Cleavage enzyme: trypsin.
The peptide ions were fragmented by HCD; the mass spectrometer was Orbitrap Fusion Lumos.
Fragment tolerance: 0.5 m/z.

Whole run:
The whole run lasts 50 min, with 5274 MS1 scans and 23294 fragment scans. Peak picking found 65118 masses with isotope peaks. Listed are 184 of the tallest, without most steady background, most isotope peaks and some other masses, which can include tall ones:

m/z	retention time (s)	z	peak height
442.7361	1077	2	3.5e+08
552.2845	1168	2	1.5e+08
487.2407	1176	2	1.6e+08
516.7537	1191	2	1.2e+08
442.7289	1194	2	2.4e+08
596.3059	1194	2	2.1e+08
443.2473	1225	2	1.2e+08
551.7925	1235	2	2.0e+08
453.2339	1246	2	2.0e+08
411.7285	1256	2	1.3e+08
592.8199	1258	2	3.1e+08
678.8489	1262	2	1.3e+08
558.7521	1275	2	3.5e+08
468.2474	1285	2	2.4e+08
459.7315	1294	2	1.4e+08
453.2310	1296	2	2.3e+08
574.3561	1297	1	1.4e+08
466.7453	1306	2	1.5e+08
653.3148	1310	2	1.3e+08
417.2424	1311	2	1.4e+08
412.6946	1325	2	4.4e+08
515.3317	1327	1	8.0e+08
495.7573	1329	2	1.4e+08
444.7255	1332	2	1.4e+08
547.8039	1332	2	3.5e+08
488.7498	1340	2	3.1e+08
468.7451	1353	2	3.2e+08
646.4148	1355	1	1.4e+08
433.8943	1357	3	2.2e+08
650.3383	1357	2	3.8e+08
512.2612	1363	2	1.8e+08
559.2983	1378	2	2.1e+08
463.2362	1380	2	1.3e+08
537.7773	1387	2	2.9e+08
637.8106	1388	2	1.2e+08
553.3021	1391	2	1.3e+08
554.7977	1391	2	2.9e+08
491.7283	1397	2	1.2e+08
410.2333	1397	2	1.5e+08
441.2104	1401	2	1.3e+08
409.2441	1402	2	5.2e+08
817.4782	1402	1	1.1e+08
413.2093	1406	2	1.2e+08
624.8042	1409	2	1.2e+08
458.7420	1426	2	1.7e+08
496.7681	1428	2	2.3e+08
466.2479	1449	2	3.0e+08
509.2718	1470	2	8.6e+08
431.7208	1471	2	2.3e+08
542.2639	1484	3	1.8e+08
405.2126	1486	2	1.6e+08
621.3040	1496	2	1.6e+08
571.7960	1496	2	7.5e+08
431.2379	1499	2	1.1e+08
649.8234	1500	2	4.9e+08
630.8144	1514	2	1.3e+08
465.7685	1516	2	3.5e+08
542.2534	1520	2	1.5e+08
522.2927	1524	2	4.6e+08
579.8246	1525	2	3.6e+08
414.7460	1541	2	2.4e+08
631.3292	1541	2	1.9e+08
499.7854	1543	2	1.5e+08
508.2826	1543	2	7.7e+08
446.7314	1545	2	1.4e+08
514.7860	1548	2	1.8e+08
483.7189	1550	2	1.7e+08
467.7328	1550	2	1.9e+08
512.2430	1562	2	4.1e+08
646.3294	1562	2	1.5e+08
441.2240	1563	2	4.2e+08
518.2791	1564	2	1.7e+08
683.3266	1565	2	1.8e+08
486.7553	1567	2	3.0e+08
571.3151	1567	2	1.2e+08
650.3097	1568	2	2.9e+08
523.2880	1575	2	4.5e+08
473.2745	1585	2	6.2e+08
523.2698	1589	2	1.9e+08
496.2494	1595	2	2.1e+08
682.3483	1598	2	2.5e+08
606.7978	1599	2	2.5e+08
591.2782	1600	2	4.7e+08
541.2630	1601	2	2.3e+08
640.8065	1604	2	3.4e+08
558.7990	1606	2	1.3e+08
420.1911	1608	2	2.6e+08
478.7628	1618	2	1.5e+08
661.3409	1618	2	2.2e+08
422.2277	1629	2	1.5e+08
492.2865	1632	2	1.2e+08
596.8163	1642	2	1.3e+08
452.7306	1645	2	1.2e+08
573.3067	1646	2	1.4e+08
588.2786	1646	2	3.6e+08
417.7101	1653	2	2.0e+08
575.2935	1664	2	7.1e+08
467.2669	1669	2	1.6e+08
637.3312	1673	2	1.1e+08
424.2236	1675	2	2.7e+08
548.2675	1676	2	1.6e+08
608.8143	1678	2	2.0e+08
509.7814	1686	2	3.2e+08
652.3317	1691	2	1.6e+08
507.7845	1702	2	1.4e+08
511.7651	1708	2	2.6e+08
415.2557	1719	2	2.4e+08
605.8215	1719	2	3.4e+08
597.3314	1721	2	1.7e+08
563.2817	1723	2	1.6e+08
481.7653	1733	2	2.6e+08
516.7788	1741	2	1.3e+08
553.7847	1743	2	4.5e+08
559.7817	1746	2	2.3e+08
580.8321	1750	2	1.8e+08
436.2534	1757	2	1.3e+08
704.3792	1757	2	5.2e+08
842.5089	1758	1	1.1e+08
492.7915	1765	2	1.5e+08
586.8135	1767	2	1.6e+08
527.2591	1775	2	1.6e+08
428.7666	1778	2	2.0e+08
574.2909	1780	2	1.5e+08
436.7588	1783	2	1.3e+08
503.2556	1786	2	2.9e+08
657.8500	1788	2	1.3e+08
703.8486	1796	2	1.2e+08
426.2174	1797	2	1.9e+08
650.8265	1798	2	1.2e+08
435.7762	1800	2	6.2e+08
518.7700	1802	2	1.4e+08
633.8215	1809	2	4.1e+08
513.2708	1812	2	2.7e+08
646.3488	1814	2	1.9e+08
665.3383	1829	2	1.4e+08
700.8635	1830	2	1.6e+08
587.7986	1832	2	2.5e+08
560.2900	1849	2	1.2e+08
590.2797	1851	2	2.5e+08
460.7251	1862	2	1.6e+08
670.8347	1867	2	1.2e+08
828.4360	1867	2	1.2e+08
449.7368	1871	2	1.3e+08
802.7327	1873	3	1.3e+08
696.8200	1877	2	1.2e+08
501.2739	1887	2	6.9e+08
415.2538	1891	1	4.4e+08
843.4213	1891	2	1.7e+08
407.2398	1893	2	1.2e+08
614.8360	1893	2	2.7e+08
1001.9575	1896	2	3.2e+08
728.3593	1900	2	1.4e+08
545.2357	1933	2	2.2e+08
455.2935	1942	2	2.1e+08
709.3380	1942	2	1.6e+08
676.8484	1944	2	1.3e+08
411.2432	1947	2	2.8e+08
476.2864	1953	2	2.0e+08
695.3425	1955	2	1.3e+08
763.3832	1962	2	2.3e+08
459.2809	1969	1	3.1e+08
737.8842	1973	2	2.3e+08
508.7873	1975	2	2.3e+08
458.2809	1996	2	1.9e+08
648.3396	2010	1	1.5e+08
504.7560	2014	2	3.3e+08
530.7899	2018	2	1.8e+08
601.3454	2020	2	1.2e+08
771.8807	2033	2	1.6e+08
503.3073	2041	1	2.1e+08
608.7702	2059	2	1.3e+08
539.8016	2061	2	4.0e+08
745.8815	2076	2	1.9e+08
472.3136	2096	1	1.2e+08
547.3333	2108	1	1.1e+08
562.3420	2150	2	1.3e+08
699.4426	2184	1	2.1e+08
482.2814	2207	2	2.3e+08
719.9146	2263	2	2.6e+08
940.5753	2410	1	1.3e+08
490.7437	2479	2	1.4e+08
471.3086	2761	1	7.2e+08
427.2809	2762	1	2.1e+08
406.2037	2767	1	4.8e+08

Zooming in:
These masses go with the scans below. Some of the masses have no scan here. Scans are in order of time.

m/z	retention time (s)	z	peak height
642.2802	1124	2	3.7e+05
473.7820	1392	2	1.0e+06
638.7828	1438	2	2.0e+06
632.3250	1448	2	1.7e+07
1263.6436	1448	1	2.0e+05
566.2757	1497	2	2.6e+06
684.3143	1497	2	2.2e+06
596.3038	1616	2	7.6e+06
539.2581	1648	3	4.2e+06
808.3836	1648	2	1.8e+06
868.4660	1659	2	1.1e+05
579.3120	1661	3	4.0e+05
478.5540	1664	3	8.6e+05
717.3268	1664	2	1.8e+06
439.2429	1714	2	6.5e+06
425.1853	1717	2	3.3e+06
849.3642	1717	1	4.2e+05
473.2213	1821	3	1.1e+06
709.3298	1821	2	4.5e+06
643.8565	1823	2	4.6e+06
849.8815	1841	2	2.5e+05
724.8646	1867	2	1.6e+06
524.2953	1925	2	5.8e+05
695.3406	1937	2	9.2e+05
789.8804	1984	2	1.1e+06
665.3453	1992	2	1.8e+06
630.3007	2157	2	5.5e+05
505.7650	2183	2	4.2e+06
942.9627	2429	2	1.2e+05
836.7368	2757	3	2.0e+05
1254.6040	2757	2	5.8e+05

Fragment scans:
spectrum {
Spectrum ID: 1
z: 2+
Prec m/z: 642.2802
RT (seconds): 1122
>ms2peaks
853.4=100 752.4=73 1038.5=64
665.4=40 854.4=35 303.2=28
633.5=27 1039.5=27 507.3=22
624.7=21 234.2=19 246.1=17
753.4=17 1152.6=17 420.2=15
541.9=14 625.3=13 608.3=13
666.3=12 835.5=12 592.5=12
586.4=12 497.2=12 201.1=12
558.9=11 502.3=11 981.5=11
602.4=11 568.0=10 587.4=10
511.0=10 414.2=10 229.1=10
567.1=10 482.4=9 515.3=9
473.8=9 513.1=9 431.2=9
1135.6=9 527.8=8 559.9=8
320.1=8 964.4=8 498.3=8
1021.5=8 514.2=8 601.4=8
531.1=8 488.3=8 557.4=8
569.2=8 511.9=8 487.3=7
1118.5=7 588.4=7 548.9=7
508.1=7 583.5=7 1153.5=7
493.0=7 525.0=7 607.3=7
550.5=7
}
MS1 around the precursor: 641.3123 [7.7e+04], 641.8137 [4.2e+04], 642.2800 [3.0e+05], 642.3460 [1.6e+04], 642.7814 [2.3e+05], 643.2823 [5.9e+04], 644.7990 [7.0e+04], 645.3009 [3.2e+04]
Peak labels: 234.2 = y(2) +SK, 420.2 = y(4) +GE, 507.3 = y(5) +S, 608.3 = y(6) +T, 665.4 = y(7) +G, 752.4 = y(8) +S, 853.4 = y(9) +T, 981.5 = y(10) +Q, 1038.5 = y(11) +G, 1152.6 = y(12) +N, 246.1 = b(2) +MN, 303.2 = b(3) +G, 431.2 = b(4) +Q, 835.5 = y(9)-H2O, 964.4 = y(10)-NH3, 1021.5 = y(11)-NH3, 1135.6 = y(12)-NH3, 229.1 = b(2)-NH3, 414.2 = b(4)-NH3, 515.3 = b(5)-NH3, 601.4 = b(6)-H2O, 633.5 = parent-H2O++, 508.1 = y(5) 13C, 666.3 = y(7) 13C, 753.4 = y(8) 13C, 854.4 = y(9) 13C, 1039.5 = y(11) 13C, 1153.5 = y(12) 13C
Candidate: MNGQTSGTSGESK
How sure: very high, 99%

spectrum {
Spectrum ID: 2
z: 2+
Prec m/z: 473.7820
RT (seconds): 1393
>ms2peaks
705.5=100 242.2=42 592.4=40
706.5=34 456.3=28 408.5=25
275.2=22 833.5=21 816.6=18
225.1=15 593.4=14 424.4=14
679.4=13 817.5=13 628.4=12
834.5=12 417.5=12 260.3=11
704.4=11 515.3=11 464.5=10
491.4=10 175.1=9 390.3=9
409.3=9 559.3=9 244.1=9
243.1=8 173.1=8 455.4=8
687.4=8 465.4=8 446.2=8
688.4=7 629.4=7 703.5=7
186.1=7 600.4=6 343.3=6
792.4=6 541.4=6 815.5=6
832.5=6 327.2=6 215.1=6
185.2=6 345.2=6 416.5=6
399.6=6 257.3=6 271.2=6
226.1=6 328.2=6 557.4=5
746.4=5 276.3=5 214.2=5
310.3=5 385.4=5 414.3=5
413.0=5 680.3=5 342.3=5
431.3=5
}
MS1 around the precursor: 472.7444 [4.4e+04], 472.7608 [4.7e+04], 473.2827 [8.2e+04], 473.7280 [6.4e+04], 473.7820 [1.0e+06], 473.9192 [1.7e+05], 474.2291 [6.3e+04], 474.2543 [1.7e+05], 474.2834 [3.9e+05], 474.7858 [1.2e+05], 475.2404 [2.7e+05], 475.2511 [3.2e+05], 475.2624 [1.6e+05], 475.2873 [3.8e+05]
Peak labels: 275.2 = y(2) +KK, 390.3 = y(3) +D, 491.4 = y(4) +T, 592.4 = y(5) +T, 705.5 = y(6) +I, 833.5 = y(7) +Q, 417.5 = y(7)++, 242.2 = b(2) +IQ, 456.3 = b(4) +IT, 557.4 = b(5) +T, 257.3 = y(2)-H2O, 687.4 = y(6)-H2O, 815.5 = y(7)-H2O, 225.1 = b(2)-NH3, 214.2 = a(2), 327.2 = a(3), 593.4 = y(5) 13C, 706.5 = y(6) 13C, 834.5 = y(7) 13C
Candidate: IQITTDKK
How sure: very high, 99%

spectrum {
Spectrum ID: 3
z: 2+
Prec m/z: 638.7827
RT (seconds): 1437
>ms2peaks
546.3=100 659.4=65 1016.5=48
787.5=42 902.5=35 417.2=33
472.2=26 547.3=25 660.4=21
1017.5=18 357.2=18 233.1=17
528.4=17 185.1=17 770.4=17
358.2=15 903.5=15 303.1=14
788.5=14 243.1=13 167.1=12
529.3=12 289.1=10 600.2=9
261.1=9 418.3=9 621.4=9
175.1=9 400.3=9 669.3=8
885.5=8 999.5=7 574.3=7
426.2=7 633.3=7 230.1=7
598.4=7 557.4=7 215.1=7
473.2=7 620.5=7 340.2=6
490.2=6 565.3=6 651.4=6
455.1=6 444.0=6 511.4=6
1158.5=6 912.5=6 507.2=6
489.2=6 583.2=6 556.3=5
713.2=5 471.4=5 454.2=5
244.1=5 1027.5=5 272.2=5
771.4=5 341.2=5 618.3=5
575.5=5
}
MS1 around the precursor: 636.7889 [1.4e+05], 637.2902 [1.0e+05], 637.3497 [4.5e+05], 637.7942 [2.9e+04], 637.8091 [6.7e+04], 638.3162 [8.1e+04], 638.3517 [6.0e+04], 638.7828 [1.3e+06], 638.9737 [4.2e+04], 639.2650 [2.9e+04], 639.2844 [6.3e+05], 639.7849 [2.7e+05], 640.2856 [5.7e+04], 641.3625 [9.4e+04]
Peak labels: 175.1 = y(1) +R, 289.1 = y(2) +N, 417.2 = y(3) +Q, 546.3 = y(4) +E, 659.4 = y(5) +I, 787.5 = y(6) +Q, 902.5 = y(7) +D, 1016.5 = y(8) +N, 574.3 = y(9)++ +M, 261.1 = b(2) +EM, 490.2 = b(4) +ND, 618.3 = b(5) +Q, 272.2 = y(2)-NH3, 400.3 = y(3)-NH3, 770.4 = y(6)-NH3, 885.5 = y(7)-NH3, 999.5 = y(8)-NH3, 243.1 = b(2)-H2O, 357.2 = b(3)-H2O, 472.2 = b(4)-H2O, 600.2 = b(5)-H2O, 713.2 = b(6)-H2O, 233.1 = a(2), 418.3 = y(3) 13C, 547.3 = y(4) 13C, 660.4 = y(5) 13C, 771.4 = y(6)-NH3 13C, 788.5 = y(6) 13C, 903.5 = y(7) 13C, 1017.5 = y(8) 13C
Candidate: EMNDQIEQNR
How sure: very high, 99%

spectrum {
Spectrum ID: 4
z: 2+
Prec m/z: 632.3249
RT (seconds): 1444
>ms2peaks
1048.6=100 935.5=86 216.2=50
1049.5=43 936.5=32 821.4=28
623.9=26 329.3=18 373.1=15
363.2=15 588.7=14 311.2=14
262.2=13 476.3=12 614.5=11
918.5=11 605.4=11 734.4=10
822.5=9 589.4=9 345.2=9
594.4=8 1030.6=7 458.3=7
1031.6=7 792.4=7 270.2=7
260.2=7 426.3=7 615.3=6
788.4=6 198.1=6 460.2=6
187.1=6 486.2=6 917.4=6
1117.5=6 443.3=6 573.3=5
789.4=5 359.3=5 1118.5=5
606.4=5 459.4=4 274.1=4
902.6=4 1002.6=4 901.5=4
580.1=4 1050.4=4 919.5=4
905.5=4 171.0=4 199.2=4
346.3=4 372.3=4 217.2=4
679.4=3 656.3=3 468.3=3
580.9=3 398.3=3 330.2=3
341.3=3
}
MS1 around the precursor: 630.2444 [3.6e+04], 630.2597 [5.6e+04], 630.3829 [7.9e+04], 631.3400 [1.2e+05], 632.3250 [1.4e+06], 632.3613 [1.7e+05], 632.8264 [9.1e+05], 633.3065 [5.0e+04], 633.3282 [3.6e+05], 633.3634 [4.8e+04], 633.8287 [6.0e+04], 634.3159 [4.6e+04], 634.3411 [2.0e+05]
Peak labels: 262.2 = y(2) +DK, 363.2 = y(3) +T, 476.3 = y(4) +L, 605.4 = y(5) +E, 734.4 = y(6) +E, 821.4 = y(7) +S, 935.5 = y(8) +N, 468.3 = y(8)++, 1048.6 = y(9) +I, 216.2 = b(2) +SK, 329.3 = b(3) +I, 443.3 = b(4) +N, 788.4 = b(7) +SEE, 901.5 = b(8) +L, 1002.6 = b(9) +T, 1117.5 = b(10) +D, 345.2 = y(3)-H2O, 458.3 = y(4)-H2O, 917.4 = y(8)-H2O, 918.5 = y(8)-NH3, 1030.6 = y(9)-H2O, 198.1 = b(2)-H2O, 311.2 = b(3)-H2O, 426.3 = b(4)-NH3, 606.4 = y(5) 13C, 822.5 = y(7) 13C, 919.5 = y(8)-NH3 13C, 936.5 = y(8) 13C, 1049.5 = y(9) 13C
Candidate: SKINSEELTDK
How sure: very high, 99%

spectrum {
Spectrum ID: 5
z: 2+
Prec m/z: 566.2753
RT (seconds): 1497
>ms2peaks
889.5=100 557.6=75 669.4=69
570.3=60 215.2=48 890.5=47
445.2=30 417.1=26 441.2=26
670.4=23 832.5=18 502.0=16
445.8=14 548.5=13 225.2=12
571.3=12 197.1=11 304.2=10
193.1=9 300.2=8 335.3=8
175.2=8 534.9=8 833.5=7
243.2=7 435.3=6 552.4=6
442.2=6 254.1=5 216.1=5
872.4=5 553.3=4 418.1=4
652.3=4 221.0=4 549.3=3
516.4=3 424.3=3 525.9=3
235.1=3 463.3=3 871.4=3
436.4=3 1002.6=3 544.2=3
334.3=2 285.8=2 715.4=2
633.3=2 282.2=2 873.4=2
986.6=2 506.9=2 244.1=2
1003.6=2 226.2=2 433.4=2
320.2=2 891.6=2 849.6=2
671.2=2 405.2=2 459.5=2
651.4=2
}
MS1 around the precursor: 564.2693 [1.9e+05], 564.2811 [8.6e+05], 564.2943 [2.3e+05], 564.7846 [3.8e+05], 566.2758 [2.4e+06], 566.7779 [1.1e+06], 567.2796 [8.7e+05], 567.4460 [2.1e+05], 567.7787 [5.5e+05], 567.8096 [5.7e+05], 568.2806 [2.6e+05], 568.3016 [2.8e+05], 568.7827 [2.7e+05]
Peak labels: 175.2 = y(1) +R, 304.2 = y(2) +E, 441.2 = y(3) +H, 570.3 = y(4) +E, 285.8 = y(4)++, 669.4 = y(5) +V, 335.3 = y(5)++, 832.5 = y(6) +Y, 417.1 = y(6)++, 889.5 = y(7) +G, 1002.6 = y(8) +L, 502.0 = y(8)++, 243.2 = b(2) +EL, 300.2 = b(3) +G, 463.3 = b(4) +Y, 424.3 = y(3)-NH3, 651.4 = y(5)-H2O, 652.3 = y(5)-NH3, 871.4 = y(7)-H2O, 872.4 = y(7)-NH3, 225.2 = b(2)-H2O, 282.2 = b(3)-H2O, 544.2 = b(5)-H2O, 215.2 = a(2), 435.3 = a(4), 445.2 = y(7)++ or b(4)-H2O, 557.6 = parent-H2O++, 442.2 = y(3) 13C, 571.3 = y(4) 13C, 670.4 = y(5) 13C, 833.5 = y(6) 13C, 873.4 = y(7)-NH3 13C, 890.5 = y(7) 13C, 1003.6 = y(8) 13C
Candidate: ELGYVEHER
How sure: very high, 99%

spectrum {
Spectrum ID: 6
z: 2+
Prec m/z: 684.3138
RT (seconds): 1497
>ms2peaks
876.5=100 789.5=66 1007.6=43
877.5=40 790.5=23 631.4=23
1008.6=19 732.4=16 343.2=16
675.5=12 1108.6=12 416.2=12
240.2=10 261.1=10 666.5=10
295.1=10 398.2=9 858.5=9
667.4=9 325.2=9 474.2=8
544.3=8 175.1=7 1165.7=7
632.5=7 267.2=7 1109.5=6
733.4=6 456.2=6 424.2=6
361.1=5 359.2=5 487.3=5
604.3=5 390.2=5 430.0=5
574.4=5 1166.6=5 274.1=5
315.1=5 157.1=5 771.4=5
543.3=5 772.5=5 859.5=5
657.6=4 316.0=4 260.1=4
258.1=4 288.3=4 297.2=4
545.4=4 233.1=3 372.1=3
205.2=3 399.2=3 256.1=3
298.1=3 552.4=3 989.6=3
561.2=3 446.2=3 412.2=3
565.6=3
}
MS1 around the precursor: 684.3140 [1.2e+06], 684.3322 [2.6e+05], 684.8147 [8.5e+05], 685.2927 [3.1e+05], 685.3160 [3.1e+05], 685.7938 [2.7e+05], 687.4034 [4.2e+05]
Peak labels: 288.3 = y(2) +LR, 359.2 = y(3) +A, 487.3 = y(4) +Q, 544.3 = y(5) +G, 631.4 = y(6) +S, 732.4 = y(7) +T, 789.5 = y(8) +G, 876.5 = y(9) +S, 1007.6 = y(10) +M, 1108.6 = y(11) +T, 1165.7 = y(12) +G, 260.1 = b(3) +SN(+0.98)G, 361.1 = b(4) +T, 157.1 = y(1)-H2O, 771.4 = y(8)-H2O, 858.5 = y(9)-H2O, 989.6 = y(10)-H2O, 343.2 = b(4)-H2O, 474.2 = b(5)-H2O, 561.2 = b(6)-H2O, 675.5 = parent-H2O++, 545.4 = y(5) 13C, 632.5 = y(6) 13C, 733.4 = y(7) 13C, 790.5 = y(8) 13C, 877.5 = y(9) 13C, 1008.6 = y(10) 13C, 1109.5 = y(11) 13C, 1166.6 = y(12) 13C
Candidate: SN(+0.98)GTMSGTSGQALR
How sure: very high, 98%

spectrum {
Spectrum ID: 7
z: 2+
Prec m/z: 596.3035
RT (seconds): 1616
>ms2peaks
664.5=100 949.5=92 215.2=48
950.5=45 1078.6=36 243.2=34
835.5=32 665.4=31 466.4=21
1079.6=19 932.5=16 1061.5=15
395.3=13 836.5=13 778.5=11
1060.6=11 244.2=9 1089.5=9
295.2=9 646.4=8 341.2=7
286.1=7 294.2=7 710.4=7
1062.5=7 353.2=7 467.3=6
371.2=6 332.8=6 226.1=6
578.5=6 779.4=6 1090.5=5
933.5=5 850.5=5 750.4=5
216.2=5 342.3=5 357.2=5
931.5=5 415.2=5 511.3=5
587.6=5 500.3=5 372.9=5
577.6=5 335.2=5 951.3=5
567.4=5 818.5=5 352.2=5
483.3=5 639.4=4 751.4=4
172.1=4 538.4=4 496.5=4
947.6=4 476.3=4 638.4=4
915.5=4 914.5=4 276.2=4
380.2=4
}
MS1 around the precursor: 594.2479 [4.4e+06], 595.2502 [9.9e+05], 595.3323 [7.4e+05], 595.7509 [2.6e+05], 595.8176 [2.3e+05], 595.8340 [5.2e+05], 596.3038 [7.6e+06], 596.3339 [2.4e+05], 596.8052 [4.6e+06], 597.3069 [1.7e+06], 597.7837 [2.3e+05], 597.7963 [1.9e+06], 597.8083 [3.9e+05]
Peak labels: 294.2 = y(2) +FK, 395.3 = y(3) +T, 466.4 = y(4) +A, 567.4 = y(5) +T, 664.5 = y(6) +P, 332.8 = y(6)++, 778.5 = y(7) +N, 835.5 = y(8) +G, 949.5 = y(9) +N, 1078.6 = y(10) +E, 243.2 = b(2) +IE, 357.2 = b(3) +N, 276.2 = y(2)-H2O, 646.4 = y(6)-H2O, 818.5 = y(8)-NH3, 931.5 = y(9)-H2O, 932.5 = y(9)-NH3, 1060.6 = y(10)-H2O, 1061.5 = y(10)-NH3, 511.3 = b(5)-NH3, 215.2 = a(2), 500.3 = a(5), 467.3 = y(4) 13C, 665.4 = y(6) 13C, 836.5 = y(8) 13C, 933.5 = y(9)-NH3 13C, 950.5 = y(9) 13C, 1062.5 = y(10)-NH3 13C, 1079.6 = y(10) 13C
Candidate: IENGNPTATFK
How sure: very high, 99%

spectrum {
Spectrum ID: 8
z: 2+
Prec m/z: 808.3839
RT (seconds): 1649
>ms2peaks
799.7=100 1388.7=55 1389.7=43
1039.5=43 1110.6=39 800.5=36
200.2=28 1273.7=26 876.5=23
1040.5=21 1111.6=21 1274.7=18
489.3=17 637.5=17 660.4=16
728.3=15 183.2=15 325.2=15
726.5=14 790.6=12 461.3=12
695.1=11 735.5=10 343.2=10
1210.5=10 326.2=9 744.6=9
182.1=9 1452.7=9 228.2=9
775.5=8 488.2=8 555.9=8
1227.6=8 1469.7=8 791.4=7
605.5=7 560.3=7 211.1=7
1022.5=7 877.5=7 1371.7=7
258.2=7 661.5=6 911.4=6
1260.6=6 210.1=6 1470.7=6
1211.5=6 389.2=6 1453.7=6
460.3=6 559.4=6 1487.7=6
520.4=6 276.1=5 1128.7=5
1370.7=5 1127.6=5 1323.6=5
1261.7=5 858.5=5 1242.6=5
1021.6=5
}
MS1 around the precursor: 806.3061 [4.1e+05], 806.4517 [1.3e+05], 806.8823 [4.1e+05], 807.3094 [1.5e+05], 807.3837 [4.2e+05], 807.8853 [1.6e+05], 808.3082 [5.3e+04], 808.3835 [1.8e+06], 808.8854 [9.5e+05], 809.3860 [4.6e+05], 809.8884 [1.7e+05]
Peak labels: 276.1 = y(2) +EK, 389.2 = y(3) +L, 660.4 = y(5) +RD, 775.5 = y(6) +D, 876.5 = y(7) +T, 1039.5 = y(8) +Y, 520.4 = y(8)++, 1110.6 = y(9) +A, 555.9 = y(9)++, 1273.7 = y(10) +Y, 637.5 = y(10)++, 1388.7 = y(11) +D, 695.1 = y(11)++, 1487.7 = y(12) +V, 744.6 = y(12)++, 228.2 = b(2) +QV, 343.2 = b(3) +D, 1227.6 = b(10), 258.2 = y(2)-H2O, 858.5 = y(7)-H2O, 1021.6 = y(8)-H2O, 1022.5 = y(8)-NH3, 1370.7 = y(11)-H2O, 1371.7 = y(11)-NH3, 210.1 = b(2)-H2O, 211.1 = b(2)-NH3, 325.2 = b(3)-H2O, 488.2 = b(4)-H2O, 489.3 = b(4)-NH3, 559.4 = b(5)-H2O, 560.3 = b(5)-NH3, 1210.5 = b(10)-NH3, 1323.6 = b(11)-NH3, 1452.7 = b(12)-NH3, 726.5 = b(12)-H2O++, 200.2 = a(2), 735.5 = b(12)++ or y(12)-H2O++, 799.7 = parent-H2O++, 661.5 = y(5) 13C, 877.5 = y(7) 13C, 1040.5 = y(8) 13C, 1111.6 = y(9) 13C, 1211.5 = b(10)-NH3 13C, 1274.7 = y(10) 13C, 1389.7 = y(11) 13C, 1453.7 = b(12)-NH3 13C
Candidate: QVDYAYTDRDLEK
How sure: very high, 99%

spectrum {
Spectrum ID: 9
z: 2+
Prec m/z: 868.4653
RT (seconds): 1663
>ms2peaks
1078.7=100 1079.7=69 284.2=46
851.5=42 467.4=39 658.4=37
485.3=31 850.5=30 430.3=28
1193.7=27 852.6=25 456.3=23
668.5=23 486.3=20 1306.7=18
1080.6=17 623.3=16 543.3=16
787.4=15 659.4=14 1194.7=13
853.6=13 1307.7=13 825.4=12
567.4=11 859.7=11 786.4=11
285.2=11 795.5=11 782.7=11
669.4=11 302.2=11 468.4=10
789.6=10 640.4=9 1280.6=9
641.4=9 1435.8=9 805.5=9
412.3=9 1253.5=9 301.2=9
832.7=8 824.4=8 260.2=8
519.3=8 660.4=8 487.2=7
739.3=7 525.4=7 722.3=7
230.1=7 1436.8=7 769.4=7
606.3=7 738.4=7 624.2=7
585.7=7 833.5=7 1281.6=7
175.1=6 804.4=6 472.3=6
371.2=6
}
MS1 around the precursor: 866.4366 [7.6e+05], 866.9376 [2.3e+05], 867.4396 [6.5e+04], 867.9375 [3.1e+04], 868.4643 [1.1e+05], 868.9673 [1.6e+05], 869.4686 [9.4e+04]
Peak labels: 260.2 = y(2) +IK, 456.3 = y(4) +PV, 795.5 = y(7) +PNQ, 852.6 = y(8) +G, 1078.7 = y(10) +PE, 1193.7 = y(11) +D, 1306.7 = y(12) +L, 1435.8 = y(13) +E, 782.7 = y(14)++ +K, 301.2 = b(3) +ATK, 430.3 = b(4) +E, 543.3 = b(5) +L, 658.4 = b(6) +D, 1280.6 = b(12), 567.4 = y(5)-NH3, 284.2 = b(3)-NH3, 412.3 = b(4)-H2O, 525.4 = b(5)-H2O, 640.4 = b(6)-H2O, 738.4 = b(7)-NH3, 859.7 = parent-H2O++, 659.4 = b(6) 13C, 853.6 = y(8) 13C, 1079.7 = y(10) 13C, 1194.7 = y(11) 13C, 1281.6 = b(12) 13C, 1307.7 = y(12) 13C, 1436.8 = y(13) 13C
Candidate: ATKELDPEGPNQPVIK
How sure: very high, 99%

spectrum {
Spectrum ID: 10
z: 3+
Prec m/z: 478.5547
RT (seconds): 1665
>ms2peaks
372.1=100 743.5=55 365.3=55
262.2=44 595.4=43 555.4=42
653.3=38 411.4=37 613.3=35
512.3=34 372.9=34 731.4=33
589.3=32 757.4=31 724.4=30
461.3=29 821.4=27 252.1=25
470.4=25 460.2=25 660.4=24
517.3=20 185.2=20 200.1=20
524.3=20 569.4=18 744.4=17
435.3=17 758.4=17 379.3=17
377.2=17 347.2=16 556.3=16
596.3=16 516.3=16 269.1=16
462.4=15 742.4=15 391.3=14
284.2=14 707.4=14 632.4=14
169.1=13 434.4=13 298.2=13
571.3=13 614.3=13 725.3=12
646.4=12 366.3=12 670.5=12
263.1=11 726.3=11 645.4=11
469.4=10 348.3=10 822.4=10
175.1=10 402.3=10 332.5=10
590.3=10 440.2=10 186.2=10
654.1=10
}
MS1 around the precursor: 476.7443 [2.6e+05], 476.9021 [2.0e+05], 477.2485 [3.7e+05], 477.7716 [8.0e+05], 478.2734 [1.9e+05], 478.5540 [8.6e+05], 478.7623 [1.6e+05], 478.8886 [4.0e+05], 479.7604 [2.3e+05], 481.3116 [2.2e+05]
Peak labels: 175.1 = y(1) +R, 262.2 = y(2) +S, 377.2 = y(3) +D, 524.3 = y(4) +M(+15.99), 653.3 = y(5) +E, 724.4 = y(6) +A, 821.4 = y(7) +P, 411.4 = y(7)++, 252.1 = b(2) +HN, 365.3 = b(3) +I, 512.3 = b(4) +F, 613.3 = b(5) +T, 391.3 = b(7)++ +PA, 595.4 = b(5)-H2O, 366.3 = b(3) 13C, 614.3 = b(5) 13C, 654.1 = y(5) 13C, 725.3 = y(6) 13C, 822.4 = y(7) 13C
Candidate: HNIFTPAEM(+15.99)DSR
How sure: very high, 99%

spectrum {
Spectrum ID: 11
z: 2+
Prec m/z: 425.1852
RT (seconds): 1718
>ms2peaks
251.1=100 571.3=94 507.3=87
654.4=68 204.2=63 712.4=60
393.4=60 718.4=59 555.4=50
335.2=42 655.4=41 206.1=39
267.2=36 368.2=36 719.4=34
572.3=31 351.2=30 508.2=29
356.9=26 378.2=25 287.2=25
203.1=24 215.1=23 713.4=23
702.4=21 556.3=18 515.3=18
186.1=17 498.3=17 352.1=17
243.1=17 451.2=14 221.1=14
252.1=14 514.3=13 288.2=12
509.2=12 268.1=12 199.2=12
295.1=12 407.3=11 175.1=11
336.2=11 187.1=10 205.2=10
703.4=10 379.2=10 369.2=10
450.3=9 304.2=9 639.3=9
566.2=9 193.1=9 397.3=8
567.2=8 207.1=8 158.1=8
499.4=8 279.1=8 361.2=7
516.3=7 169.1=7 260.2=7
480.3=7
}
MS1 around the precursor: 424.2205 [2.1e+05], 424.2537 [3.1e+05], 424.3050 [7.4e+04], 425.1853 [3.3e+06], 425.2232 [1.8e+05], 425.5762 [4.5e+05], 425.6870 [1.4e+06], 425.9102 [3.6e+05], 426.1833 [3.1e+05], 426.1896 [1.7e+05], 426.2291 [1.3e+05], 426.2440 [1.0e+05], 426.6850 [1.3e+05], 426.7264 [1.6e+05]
Peak labels: 204.2 = y(2) +GK, 335.2 = y(3) +M, 498.3 = y(4) +Y, 555.4 = y(5) +G, 702.4 = y(6) +F, 295.1 = b(2) +M(+15.99)F, 515.3 = b(4) +GY, 186.1 = y(2)-H2O, 480.3 = y(4)-H2O, 267.2 = a(2), 499.4 = y(4) 13C, 516.3 = b(4) 13C, 556.3 = y(5) 13C
Candidate: M(+15.99)FGYMGK
How sure: high, 85%
Runners-up: MFGYM(+15.99)GK - very low, 15%

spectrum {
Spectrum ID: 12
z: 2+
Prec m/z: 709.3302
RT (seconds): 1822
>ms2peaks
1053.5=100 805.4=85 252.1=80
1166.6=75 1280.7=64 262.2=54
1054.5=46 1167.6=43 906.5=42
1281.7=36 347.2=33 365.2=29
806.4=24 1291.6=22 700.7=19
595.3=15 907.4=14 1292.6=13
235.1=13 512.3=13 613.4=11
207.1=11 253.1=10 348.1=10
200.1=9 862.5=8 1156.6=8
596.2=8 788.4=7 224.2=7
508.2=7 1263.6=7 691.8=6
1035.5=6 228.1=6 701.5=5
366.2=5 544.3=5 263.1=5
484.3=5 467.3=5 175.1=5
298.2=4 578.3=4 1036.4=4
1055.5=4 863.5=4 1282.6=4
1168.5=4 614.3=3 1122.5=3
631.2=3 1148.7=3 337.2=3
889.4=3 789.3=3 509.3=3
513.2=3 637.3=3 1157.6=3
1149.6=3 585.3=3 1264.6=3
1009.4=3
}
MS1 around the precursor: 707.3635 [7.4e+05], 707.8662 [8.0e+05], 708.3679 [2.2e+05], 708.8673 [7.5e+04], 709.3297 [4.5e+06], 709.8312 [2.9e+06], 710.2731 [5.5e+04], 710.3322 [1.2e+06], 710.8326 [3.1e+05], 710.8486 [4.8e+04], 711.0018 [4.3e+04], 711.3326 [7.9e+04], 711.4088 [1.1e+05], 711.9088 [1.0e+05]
Compared with scan 10, the neutral mass is about 16.00 Da lighter. Recurring here: that scan's b(2), b(3), b(4), b(5), y(1) and y(2). Shifted by that mass: that scan's y(4) to 508.2, y(5) to 637.3, y(7) to 805.4.
Peak labels: 175.1 = y(1) +R, 262.2 = y(2) +S, 508.2 = y(4) +MD, 637.3 = y(5) +E, 805.4 = y(7) +PA, 906.5 = y(8) +T, 1053.5 = y(9) +F, 1166.6 = y(10) +I, 1280.7 = y(11) +N, 252.1 = b(2) +HN, 365.2 = b(3) +I, 512.3 = b(4) +F, 613.4 = b(5) +T, 1156.6 = b(10), 788.4 = y(7)-NH3, 889.4 = y(8)-NH3, 1035.5 = y(9)-H2O, 1148.7 = y(10)-H2O, 1263.6 = y(11)-NH3, 235.1 = b(2)-NH3, 347.2 = b(3)-H2O, 595.3 = b(5)-H2O, 224.2 = a(2), 337.2 = a(3), 484.3 = a(4), 585.3 = a(5), 700.7 = parent-H2O++, 366.2 = b(3) 13C, 513.2 = b(4) 13C, 614.3 = b(5) 13C, 789.3 = y(7)-NH3 13C, 806.4 = y(7) 13C, 907.4 = y(8) 13C, 1054.5 = y(9) 13C, 1157.6 = b(10) 13C, 1167.6 = y(10) 13C, 1264.6 = y(11)-NH3 13C, 1281.7 = y(11) 13C
Candidate: HNIFTPAEMDSR
How sure: very high, 99%

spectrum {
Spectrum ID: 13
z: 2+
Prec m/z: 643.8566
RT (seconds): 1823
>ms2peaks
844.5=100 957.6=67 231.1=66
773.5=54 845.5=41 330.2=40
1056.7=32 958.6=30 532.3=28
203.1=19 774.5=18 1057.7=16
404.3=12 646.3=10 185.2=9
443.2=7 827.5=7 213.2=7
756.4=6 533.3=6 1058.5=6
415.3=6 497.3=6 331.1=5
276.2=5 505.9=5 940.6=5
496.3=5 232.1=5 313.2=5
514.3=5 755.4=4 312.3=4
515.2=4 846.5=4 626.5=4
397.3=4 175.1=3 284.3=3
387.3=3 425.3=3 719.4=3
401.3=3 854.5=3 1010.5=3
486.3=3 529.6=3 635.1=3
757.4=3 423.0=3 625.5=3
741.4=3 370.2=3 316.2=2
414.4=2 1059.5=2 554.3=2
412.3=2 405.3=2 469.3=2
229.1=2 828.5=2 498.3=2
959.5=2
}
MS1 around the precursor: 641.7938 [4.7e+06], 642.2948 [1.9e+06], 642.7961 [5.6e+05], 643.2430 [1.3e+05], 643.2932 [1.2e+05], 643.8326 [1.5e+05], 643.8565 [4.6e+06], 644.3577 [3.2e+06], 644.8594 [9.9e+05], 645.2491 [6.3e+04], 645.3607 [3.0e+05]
Peak labels: 175.1 = y(1) +R, 276.2 = y(2) +T, 404.3 = y(3) +Q, 532.3 = y(4) +Q, 773.5 = y(6) +QI, 844.5 = y(7) +A, 957.6 = y(8) +L, 1056.7 = y(9) +V, 231.1 = b(2) +TE, 330.2 = b(3) +V, 443.2 = b(4) +L, 756.4 = y(6)-NH3, 827.5 = y(7)-NH3, 940.6 = y(8)-NH3, 213.2 = b(2)-H2O, 312.3 = b(3)-H2O, 425.3 = b(4)-H2O, 496.3 = b(5)-H2O, 203.1 = a(2), 415.3 = a(4), 486.3 = a(5), 405.3 = y(3) 13C, 533.3 = y(4) 13C, 757.4 = y(6)-NH3 13C, 774.5 = y(6) 13C, 828.5 = y(7)-NH3 13C, 845.5 = y(7) 13C, 958.6 = y(8) 13C, 1057.7 = y(9) 13C
Candidate: TEVLAQIQQTR
How sure: very high, 99%

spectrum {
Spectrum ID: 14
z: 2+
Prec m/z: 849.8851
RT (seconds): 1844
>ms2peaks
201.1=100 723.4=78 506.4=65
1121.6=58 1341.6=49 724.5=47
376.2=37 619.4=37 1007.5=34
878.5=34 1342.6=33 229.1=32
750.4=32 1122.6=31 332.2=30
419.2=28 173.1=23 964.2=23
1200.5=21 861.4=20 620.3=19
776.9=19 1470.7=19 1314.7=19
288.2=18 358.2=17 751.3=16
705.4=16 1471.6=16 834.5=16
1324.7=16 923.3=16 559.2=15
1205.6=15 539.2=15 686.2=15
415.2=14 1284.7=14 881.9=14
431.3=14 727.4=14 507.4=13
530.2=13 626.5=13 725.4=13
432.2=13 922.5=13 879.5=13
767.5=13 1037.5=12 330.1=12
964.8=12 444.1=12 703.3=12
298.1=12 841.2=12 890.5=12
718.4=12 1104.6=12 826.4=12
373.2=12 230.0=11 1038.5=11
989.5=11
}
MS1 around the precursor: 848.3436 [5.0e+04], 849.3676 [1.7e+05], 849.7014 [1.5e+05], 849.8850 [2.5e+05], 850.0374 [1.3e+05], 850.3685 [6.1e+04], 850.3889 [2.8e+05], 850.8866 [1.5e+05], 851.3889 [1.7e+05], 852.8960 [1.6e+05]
Peak labels: 332.2 = y(3) +GQK, 419.2 = y(4) +S, 506.4 = y(5) +S, 619.4 = y(6) +L, 750.4 = y(7) +M, 376.2 = y(7)++, 878.5 = y(8) +Q, 1007.5 = y(9) +E, 1121.6 = y(10) +N, 1284.7 = y(11) +Y, 1341.6 = y(12) +G, 1470.7 = y(13) +E, 229.1 = b(2) +DI, 358.2 = b(3) +E, 415.2 = b(4) +G, 861.4 = y(8)-NH3, 989.5 = y(9)-H2O, 201.1 = a(2), 330.1 = a(3), 841.2 = parent-H2O++, 507.4 = y(5) 13C, 620.3 = y(6) 13C, 751.3 = y(7) 13C, 879.5 = y(8) 13C, 1122.6 = y(10) 13C, 1342.6 = y(12) 13C, 1471.6 = y(13) 13C
Candidate: DIEGYNEQMLSSGQK
How sure: very high, 99%

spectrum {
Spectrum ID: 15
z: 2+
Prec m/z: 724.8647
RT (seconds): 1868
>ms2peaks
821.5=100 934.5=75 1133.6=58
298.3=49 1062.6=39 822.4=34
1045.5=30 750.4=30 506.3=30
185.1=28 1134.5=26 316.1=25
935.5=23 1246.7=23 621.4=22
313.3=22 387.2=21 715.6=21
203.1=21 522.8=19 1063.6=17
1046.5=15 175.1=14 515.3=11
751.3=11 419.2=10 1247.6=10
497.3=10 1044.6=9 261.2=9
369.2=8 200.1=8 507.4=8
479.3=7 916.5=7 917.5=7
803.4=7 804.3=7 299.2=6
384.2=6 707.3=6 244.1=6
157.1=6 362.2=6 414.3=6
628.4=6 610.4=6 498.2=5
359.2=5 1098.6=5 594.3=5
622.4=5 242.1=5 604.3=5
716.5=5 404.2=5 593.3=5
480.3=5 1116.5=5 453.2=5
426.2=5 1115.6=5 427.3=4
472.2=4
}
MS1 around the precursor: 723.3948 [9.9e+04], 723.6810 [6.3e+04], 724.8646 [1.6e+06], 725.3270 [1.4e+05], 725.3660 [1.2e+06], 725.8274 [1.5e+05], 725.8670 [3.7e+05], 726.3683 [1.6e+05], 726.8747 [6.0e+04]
Peak labels: 261.2 = y(2) +NK, 362.2 = y(3) +T, 419.2 = y(4) +G, 506.3 = y(5) +S, 621.4 = y(6) +D, 750.4 = y(7) +E, 821.5 = y(8) +A, 934.5 = y(9) +I, 1062.6 = y(10) +Q, 1133.6 = y(11) +A, 1246.7 = y(12) +L, 203.1 = b(2) +TT, 316.1 = b(3) +L, 387.2 = b(4) +A, 515.3 = b(5) +Q, 628.4 = b(6) +I, 244.1 = y(2)-NH3, 604.3 = y(6)-NH3, 803.4 = y(8)-H2O, 916.5 = y(9)-H2O, 1044.6 = y(10)-H2O, 1045.5 = y(10)-NH3, 522.8 = y(10)-H2O++, 1115.6 = y(11)-H2O, 1116.5 = y(11)-NH3, 185.1 = b(2)-H2O, 298.3 = b(3)-H2O, 369.2 = b(4)-H2O, 497.3 = b(5)-H2O, 610.4 = b(6)-H2O, 175.1 = a(2), 359.2 = a(4), 507.4 = y(5) 13C, 622.4 = y(6) 13C, 751.3 = y(7) 13C, 822.4 = y(8) 13C, 935.5 = y(9) 13C, 1046.5 = y(10)-NH3 13C, 1063.6 = y(10) 13C, 1134.5 = y(11) 13C, 1247.6 = y(12) 13C
Candidate: TTLAQIAEDSGTNK
How sure: very high, 99%

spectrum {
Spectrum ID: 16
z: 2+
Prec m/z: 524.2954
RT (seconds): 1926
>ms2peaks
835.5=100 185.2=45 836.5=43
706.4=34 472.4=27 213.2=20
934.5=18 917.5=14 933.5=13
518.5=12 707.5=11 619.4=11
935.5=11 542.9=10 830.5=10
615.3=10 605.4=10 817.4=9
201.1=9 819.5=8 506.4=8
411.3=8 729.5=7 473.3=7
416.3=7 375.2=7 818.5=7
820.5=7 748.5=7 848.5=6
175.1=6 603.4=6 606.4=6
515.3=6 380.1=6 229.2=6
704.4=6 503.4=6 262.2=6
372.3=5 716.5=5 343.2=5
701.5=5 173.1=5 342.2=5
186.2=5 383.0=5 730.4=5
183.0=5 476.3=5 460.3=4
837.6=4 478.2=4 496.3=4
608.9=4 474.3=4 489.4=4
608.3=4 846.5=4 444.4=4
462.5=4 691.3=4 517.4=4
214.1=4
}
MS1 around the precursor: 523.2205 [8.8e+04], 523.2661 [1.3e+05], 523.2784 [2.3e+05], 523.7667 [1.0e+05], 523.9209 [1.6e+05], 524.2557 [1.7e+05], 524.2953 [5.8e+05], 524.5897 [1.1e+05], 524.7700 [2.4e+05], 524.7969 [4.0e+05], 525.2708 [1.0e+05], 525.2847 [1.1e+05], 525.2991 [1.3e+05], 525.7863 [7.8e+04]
Peak labels: 175.1 = y(1) +R, 262.2 = y(2) +S, 375.2 = y(3) +I, 472.4 = y(4) +P, 619.4 = y(5) +F, 706.4 = y(6) +S, 835.5 = y(7) +E, 934.5 = y(8) +V, 213.2 = b(2) +IV, 342.2 = b(3) +E, 817.4 = y(7)-H2O, 917.5 = y(8)-NH3, 411.3 = b(4)-H2O, 185.2 = a(2), 515.3 = parent-H2O++, 473.3 = y(4) 13C, 707.5 = y(6) 13C, 836.5 = y(7) 13C, 935.5 = y(8) 13C
Candidate: IVESFPISR
How sure: very high, 99%

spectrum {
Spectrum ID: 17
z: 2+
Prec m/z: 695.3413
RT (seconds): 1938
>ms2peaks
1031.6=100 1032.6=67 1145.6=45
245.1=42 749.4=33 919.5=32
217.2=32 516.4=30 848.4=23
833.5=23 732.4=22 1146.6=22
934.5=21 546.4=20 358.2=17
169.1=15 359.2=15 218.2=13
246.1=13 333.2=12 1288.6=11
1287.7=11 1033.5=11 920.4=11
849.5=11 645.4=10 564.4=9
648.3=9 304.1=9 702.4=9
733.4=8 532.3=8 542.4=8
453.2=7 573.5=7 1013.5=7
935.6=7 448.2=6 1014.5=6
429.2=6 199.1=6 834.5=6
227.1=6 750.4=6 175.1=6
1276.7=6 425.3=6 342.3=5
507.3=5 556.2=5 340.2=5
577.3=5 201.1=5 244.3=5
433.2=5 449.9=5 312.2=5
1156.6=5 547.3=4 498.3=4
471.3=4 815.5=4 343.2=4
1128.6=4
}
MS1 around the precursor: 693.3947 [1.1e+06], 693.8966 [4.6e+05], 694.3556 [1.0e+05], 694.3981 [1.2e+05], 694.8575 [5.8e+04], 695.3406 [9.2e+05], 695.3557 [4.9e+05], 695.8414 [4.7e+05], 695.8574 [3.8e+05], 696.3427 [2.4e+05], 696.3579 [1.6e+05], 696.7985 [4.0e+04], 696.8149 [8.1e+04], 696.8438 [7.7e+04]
Peak labels: 218.2 = y(2) +AK, 333.2 = y(3) +D, 448.2 = y(4) +D, 577.3 = y(5) +E, 648.3 = y(6) +A, 749.4 = y(7) +T, 848.4 = y(8) +V, 919.5 = y(9) +A, 1032.6 = y(10) +L, 1145.6 = y(11) +I, 573.5 = y(11)++, 245.1 = b(2) +ED, 358.2 = b(3) +I, 471.3 = b(4) +L, 542.4 = b(5) +A, 201.1 = y(2)-NH3, 732.4 = y(7)-NH3, 1128.6 = y(11)-NH3, 564.4 = y(11)-H2O++, 227.1 = b(2)-H2O, 340.2 = b(3)-H2O, 453.2 = b(4)-H2O, 217.2 = a(2), 733.4 = y(7)-NH3 13C, 750.4 = y(7) 13C, 849.5 = y(8) 13C, 920.4 = y(9) 13C, 1033.5 = y(10) 13C, 1146.6 = y(11) 13C
Candidate: EDILAVTAEDDAK
How sure: very high, 99%

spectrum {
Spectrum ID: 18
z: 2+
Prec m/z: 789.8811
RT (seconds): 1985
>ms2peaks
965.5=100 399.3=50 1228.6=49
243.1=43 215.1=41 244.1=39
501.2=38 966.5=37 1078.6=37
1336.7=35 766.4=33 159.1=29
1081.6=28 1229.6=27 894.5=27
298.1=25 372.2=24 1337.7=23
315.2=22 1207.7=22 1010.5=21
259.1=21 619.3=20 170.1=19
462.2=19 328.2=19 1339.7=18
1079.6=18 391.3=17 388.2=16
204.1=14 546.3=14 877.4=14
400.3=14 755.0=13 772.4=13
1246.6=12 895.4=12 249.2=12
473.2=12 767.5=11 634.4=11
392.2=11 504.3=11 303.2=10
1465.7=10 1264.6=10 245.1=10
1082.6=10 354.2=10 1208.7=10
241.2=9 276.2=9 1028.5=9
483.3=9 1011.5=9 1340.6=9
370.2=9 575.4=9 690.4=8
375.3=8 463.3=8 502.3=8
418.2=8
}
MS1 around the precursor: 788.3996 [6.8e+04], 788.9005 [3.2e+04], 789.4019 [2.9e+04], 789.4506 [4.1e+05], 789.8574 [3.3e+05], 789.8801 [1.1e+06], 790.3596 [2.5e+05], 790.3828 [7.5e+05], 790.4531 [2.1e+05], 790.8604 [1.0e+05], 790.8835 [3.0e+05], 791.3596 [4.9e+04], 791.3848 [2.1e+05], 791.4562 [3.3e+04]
Peak labels: 276.2 = y(2) +EK, 375.3 = y(3) +V, 504.3 = y(4) +E, 619.3 = y(5) +D, 766.4 = y(6) +F, 894.5 = y(7) +Q, 965.5 = y(8) +A, 1078.6 = y(9) +I, 1207.7 = y(10) +E, 1336.7 = y(11) +E, 1465.7 = y(12) +E, 243.1 = b(2) +IE, 372.2 = b(3) +E, 501.2 = b(4) +E, 259.1 = y(2)-NH3, 877.4 = y(7)-NH3, 354.2 = b(3)-H2O, 483.3 = b(4)-H2O, 215.1 = a(2), 473.2 = a(4), 502.3 = b(4) 13C, 767.5 = y(6) 13C, 895.4 = y(7) 13C, 966.5 = y(8) 13C, 1079.6 = y(9) 13C, 1208.7 = y(10) 13C, 1337.7 = y(11) 13C
Candidate: IEEEIAQFDEVEK
How sure: very high, 99%

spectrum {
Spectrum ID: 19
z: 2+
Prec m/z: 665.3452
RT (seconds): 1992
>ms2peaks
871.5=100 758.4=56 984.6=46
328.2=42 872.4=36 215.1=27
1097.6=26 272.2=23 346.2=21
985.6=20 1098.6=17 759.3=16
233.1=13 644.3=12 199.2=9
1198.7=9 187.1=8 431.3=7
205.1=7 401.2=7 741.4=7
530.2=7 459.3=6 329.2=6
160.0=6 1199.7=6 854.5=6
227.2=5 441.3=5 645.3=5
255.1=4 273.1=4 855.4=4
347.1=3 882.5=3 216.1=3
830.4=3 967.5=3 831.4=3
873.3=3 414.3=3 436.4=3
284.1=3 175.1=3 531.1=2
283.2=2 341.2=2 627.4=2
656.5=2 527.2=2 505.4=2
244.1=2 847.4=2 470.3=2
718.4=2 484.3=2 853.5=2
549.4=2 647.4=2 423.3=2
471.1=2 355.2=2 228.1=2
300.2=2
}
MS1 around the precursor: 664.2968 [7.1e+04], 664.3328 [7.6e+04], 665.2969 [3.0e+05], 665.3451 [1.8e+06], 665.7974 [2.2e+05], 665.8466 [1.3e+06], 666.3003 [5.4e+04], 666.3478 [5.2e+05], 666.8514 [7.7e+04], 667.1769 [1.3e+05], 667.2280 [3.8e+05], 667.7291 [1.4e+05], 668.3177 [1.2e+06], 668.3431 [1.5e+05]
Peak labels: 175.1 = y(1) +R, 272.2 = y(2) +P, 401.2 = y(3) +E, 530.2 = y(4) +E, 644.3 = y(5) +N, 758.4 = y(6) +N, 871.5 = y(7) +L, 436.4 = y(7)++, 984.6 = y(8) +I, 1097.6 = y(9) +L, 549.4 = y(9)++, 1198.7 = y(10) +T, 233.1 = b(2) +MT, 346.2 = b(3) +L, 459.3 = b(4) +I, 255.1 = y(2)-NH3, 627.4 = y(5)-NH3, 741.4 = y(6)-NH3, 853.5 = y(7)-H2O, 854.5 = y(7)-NH3, 967.5 = y(8)-NH3, 215.1 = b(2)-H2O, 328.2 = b(3)-H2O, 441.3 = b(4)-H2O, 205.1 = a(2), 431.3 = a(4), 656.5 = parent-H2O++, 531.1 = y(4) 13C, 645.3 = y(5) 13C, 759.3 = y(6) 13C, 855.4 = y(7)-NH3 13C, 872.4 = y(7) 13C, 985.6 = y(8) 13C, 1098.6 = y(9) 13C, 1199.7 = y(10) 13C
Candidate: MTLILNNEEPR
How sure: very high, 99%

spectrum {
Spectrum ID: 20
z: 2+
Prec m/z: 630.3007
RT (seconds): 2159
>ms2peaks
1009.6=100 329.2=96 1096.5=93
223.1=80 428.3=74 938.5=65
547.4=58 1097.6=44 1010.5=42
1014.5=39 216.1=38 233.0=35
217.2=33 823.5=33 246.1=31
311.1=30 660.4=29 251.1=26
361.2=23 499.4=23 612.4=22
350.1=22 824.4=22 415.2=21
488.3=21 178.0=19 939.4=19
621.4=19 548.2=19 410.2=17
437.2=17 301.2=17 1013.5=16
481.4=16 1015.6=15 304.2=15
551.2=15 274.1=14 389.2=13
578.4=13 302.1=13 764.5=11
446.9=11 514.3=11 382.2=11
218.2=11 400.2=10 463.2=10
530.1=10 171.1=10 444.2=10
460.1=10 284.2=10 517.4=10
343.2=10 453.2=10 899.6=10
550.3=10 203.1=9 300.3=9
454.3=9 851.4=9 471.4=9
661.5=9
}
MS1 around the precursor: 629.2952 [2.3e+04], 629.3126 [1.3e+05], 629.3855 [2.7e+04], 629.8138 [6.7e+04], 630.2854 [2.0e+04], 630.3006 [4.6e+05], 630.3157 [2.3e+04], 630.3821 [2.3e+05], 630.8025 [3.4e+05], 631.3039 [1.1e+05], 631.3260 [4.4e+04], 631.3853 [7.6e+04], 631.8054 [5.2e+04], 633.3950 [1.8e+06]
Peak labels: 246.1 = y(2) +VK, 361.2 = y(3) +D, 547.4 = y(4) +W, 660.4 = y(5) +L, 823.5 = y(6) +Y, 938.5 = y(7) +D, 1009.6 = y(8) +A, 1096.5 = y(9) +S, 251.1 = b(2) +YS, 437.2 = b(4) +AD, 899.6 = b(7) +YLW, 1014.5 = b(8) +D, 343.2 = y(3)-H2O, 233.0 = b(2)-H2O, 304.2 = b(3)-H2O, 223.1 = a(2), 621.4 = parent-H2O++, 548.2 = y(4) 13C, 661.5 = y(5) 13C, 824.4 = y(6) 13C, 939.4 = y(7) 13C, 1010.5 = y(8) 13C, 1015.6 = b(8) 13C, 1097.6 = y(9) 13C
Candidate: YSADYLWDVK
How sure: very high, 99%

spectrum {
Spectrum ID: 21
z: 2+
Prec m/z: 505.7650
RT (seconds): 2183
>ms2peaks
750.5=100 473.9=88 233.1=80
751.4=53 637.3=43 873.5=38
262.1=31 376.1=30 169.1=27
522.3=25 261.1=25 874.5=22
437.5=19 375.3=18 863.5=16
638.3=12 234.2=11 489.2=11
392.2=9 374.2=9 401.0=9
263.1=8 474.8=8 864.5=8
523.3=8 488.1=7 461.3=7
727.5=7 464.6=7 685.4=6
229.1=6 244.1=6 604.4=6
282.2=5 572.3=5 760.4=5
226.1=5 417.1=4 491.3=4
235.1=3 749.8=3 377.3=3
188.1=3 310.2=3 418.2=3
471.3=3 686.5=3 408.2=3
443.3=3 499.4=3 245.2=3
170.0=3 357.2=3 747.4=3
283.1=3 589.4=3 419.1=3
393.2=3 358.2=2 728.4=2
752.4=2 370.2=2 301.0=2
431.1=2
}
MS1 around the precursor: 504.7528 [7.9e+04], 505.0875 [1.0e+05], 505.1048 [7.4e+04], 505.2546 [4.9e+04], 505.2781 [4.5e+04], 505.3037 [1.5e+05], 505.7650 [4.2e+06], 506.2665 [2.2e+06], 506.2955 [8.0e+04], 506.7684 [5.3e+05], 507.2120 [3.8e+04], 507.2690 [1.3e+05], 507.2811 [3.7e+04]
Peak labels: 262.1 = y(2) +DK, 375.3 = y(3) +I, 522.3 = y(4) +F, 637.3 = y(5) +D, 750.5 = y(6) +L, 376.1 = y(6)++, 863.5 = y(7) +I, 261.1 = b(2) +M(+15.99)I, 374.2 = b(3) +L, 489.2 = b(4) +D, 471.3 = b(4)-H2O, 233.1 = a(2), 461.3 = a(4), 523.3 = y(4) 13C, 638.3 = y(5) 13C, 751.4 = y(6) 13C
Candidate: M(+15.99)ILDFIDK
How sure: very high, 99%

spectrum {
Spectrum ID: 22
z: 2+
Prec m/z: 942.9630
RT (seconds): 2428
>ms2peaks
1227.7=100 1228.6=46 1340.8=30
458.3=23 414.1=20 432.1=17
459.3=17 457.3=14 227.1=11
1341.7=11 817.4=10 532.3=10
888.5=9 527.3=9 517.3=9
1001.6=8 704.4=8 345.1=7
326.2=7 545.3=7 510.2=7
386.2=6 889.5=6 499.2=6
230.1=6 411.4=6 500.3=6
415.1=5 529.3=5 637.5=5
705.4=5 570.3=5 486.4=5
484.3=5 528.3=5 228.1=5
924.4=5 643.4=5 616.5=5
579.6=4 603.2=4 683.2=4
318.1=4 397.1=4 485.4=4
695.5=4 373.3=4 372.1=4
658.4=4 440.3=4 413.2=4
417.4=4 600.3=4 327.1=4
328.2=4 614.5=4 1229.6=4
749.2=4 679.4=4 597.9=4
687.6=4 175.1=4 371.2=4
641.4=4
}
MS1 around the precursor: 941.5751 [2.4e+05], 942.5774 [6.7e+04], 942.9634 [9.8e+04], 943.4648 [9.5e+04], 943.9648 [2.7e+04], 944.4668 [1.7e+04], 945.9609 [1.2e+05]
Peak labels: 175.1 = y(1) +R, 417.4 = y(3) +LE, 532.3 = y(4) +D, 704.4 = y(6) +GD, 817.4 = y(7) +I, 888.5 = y(8) +A, 1001.6 = y(9) +L, 1227.7 = y(11) +PE, 614.5 = y(11)++, 1340.8 = y(12) +L, 230.1 = b(2) +ND, 345.1 = b(3) +D, 432.1 = b(4) +S, 545.3 = b(5) +I, 658.4 = b(6) +L, 414.1 = b(4)-H2O, 527.3 = b(5)-H2O, 641.4 = b(6)-NH3, 517.3 = a(5), 889.5 = y(8) 13C, 1228.6 = y(11) 13C, 1341.7 = y(12) 13C
Candidate: NDDSILPELAIGDDLER
How sure: very high, 99%

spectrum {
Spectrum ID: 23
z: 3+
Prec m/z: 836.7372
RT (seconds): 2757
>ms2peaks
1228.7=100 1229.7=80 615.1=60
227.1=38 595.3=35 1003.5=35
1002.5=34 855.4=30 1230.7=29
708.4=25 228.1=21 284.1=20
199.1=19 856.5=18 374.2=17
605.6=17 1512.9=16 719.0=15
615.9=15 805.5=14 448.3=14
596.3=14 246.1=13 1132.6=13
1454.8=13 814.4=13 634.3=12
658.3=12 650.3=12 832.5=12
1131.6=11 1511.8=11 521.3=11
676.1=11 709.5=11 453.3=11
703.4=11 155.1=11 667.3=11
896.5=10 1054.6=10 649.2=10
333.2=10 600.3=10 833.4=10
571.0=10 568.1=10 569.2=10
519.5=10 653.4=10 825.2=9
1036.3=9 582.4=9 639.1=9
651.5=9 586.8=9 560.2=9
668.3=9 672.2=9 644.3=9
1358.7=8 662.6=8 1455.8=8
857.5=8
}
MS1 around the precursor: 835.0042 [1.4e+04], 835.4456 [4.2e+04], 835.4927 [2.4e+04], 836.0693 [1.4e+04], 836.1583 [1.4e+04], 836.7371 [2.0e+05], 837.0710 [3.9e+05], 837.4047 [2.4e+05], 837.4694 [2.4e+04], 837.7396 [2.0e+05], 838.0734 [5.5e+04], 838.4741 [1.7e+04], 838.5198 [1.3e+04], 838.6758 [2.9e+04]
Peak labels: 333.2 = y(3) +SVK, 448.3 = y(4) +D, 595.3 = y(5) +F, 708.4 = y(6) +I, 855.4 = y(7) +F, 1002.5 = y(8) +F, 1131.6 = y(9) +E, 1228.7 = y(10) +P, 615.1 = y(10)++, 1454.8 = y(12) +PE, 1511.8 = y(13) +G, 703.4 = b(8), 1054.6 = b(11) +FFG, 719.0 = y(12)-H2O++, 832.5 = b(9)-H2O, 246.1 = b(3) or y(2), 596.3 = y(5) 13C, 709.5 = y(6) 13C, 856.5 = y(7) 13C, 1229.7 = y(10) 13C, 1455.8 = y(12) 13C
Candidate: STGIGDTAFFGPEPEFFIFDSVK
How sure: very high, 99%

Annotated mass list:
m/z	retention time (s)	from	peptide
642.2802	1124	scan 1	MNGQTSGTSGESK
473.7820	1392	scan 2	IQITTDKK
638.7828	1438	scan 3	EMNDQIEQNR
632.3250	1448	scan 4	SKINSEELTDK
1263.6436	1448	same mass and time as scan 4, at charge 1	SKINSEELTDK
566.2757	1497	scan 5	ELGYVEHER
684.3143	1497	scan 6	SN(+0.98)GTMSGTSGQALR
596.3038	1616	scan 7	IENGNPTATFK
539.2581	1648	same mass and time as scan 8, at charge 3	QVDYAYTDRDLEK
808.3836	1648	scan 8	QVDYAYTDRDLEK
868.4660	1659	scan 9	ATKELDPEGPNQPVIK
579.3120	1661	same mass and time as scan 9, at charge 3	ATKELDPEGPNQPVIK
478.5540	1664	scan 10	HNIFTPAEM(+15.99)DSR
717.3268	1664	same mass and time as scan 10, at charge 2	HNIFTPAEM(+15.99)DSR
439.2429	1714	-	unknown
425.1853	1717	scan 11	M(+15.99)FGYMGK (site uncertain)
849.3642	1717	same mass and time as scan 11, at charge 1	M(+15.99)FGYMGK (site uncertain)
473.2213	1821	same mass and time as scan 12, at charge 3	HNIFTPAEMDSR
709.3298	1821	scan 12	HNIFTPAEMDSR
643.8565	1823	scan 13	TEVLAQIQQTR
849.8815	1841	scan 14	DIEGYNEQMLSSGQK
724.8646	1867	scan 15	TTLAQIAEDSGTNK
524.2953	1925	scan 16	IVESFPISR
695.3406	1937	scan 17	EDILAVTAEDDAK
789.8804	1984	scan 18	IEEEIAQFDEVEK
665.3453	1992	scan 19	MTLILNNEEPR
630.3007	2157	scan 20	YSADYLWDVK
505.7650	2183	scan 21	M(+15.99)ILDFIDK
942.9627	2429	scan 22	NDDSILPELAIGDDLER
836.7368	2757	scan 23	STGIGDTAFFGPEPEFFIFDSVK
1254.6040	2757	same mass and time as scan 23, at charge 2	STGIGDTAFFGPEPEFFIFDSVK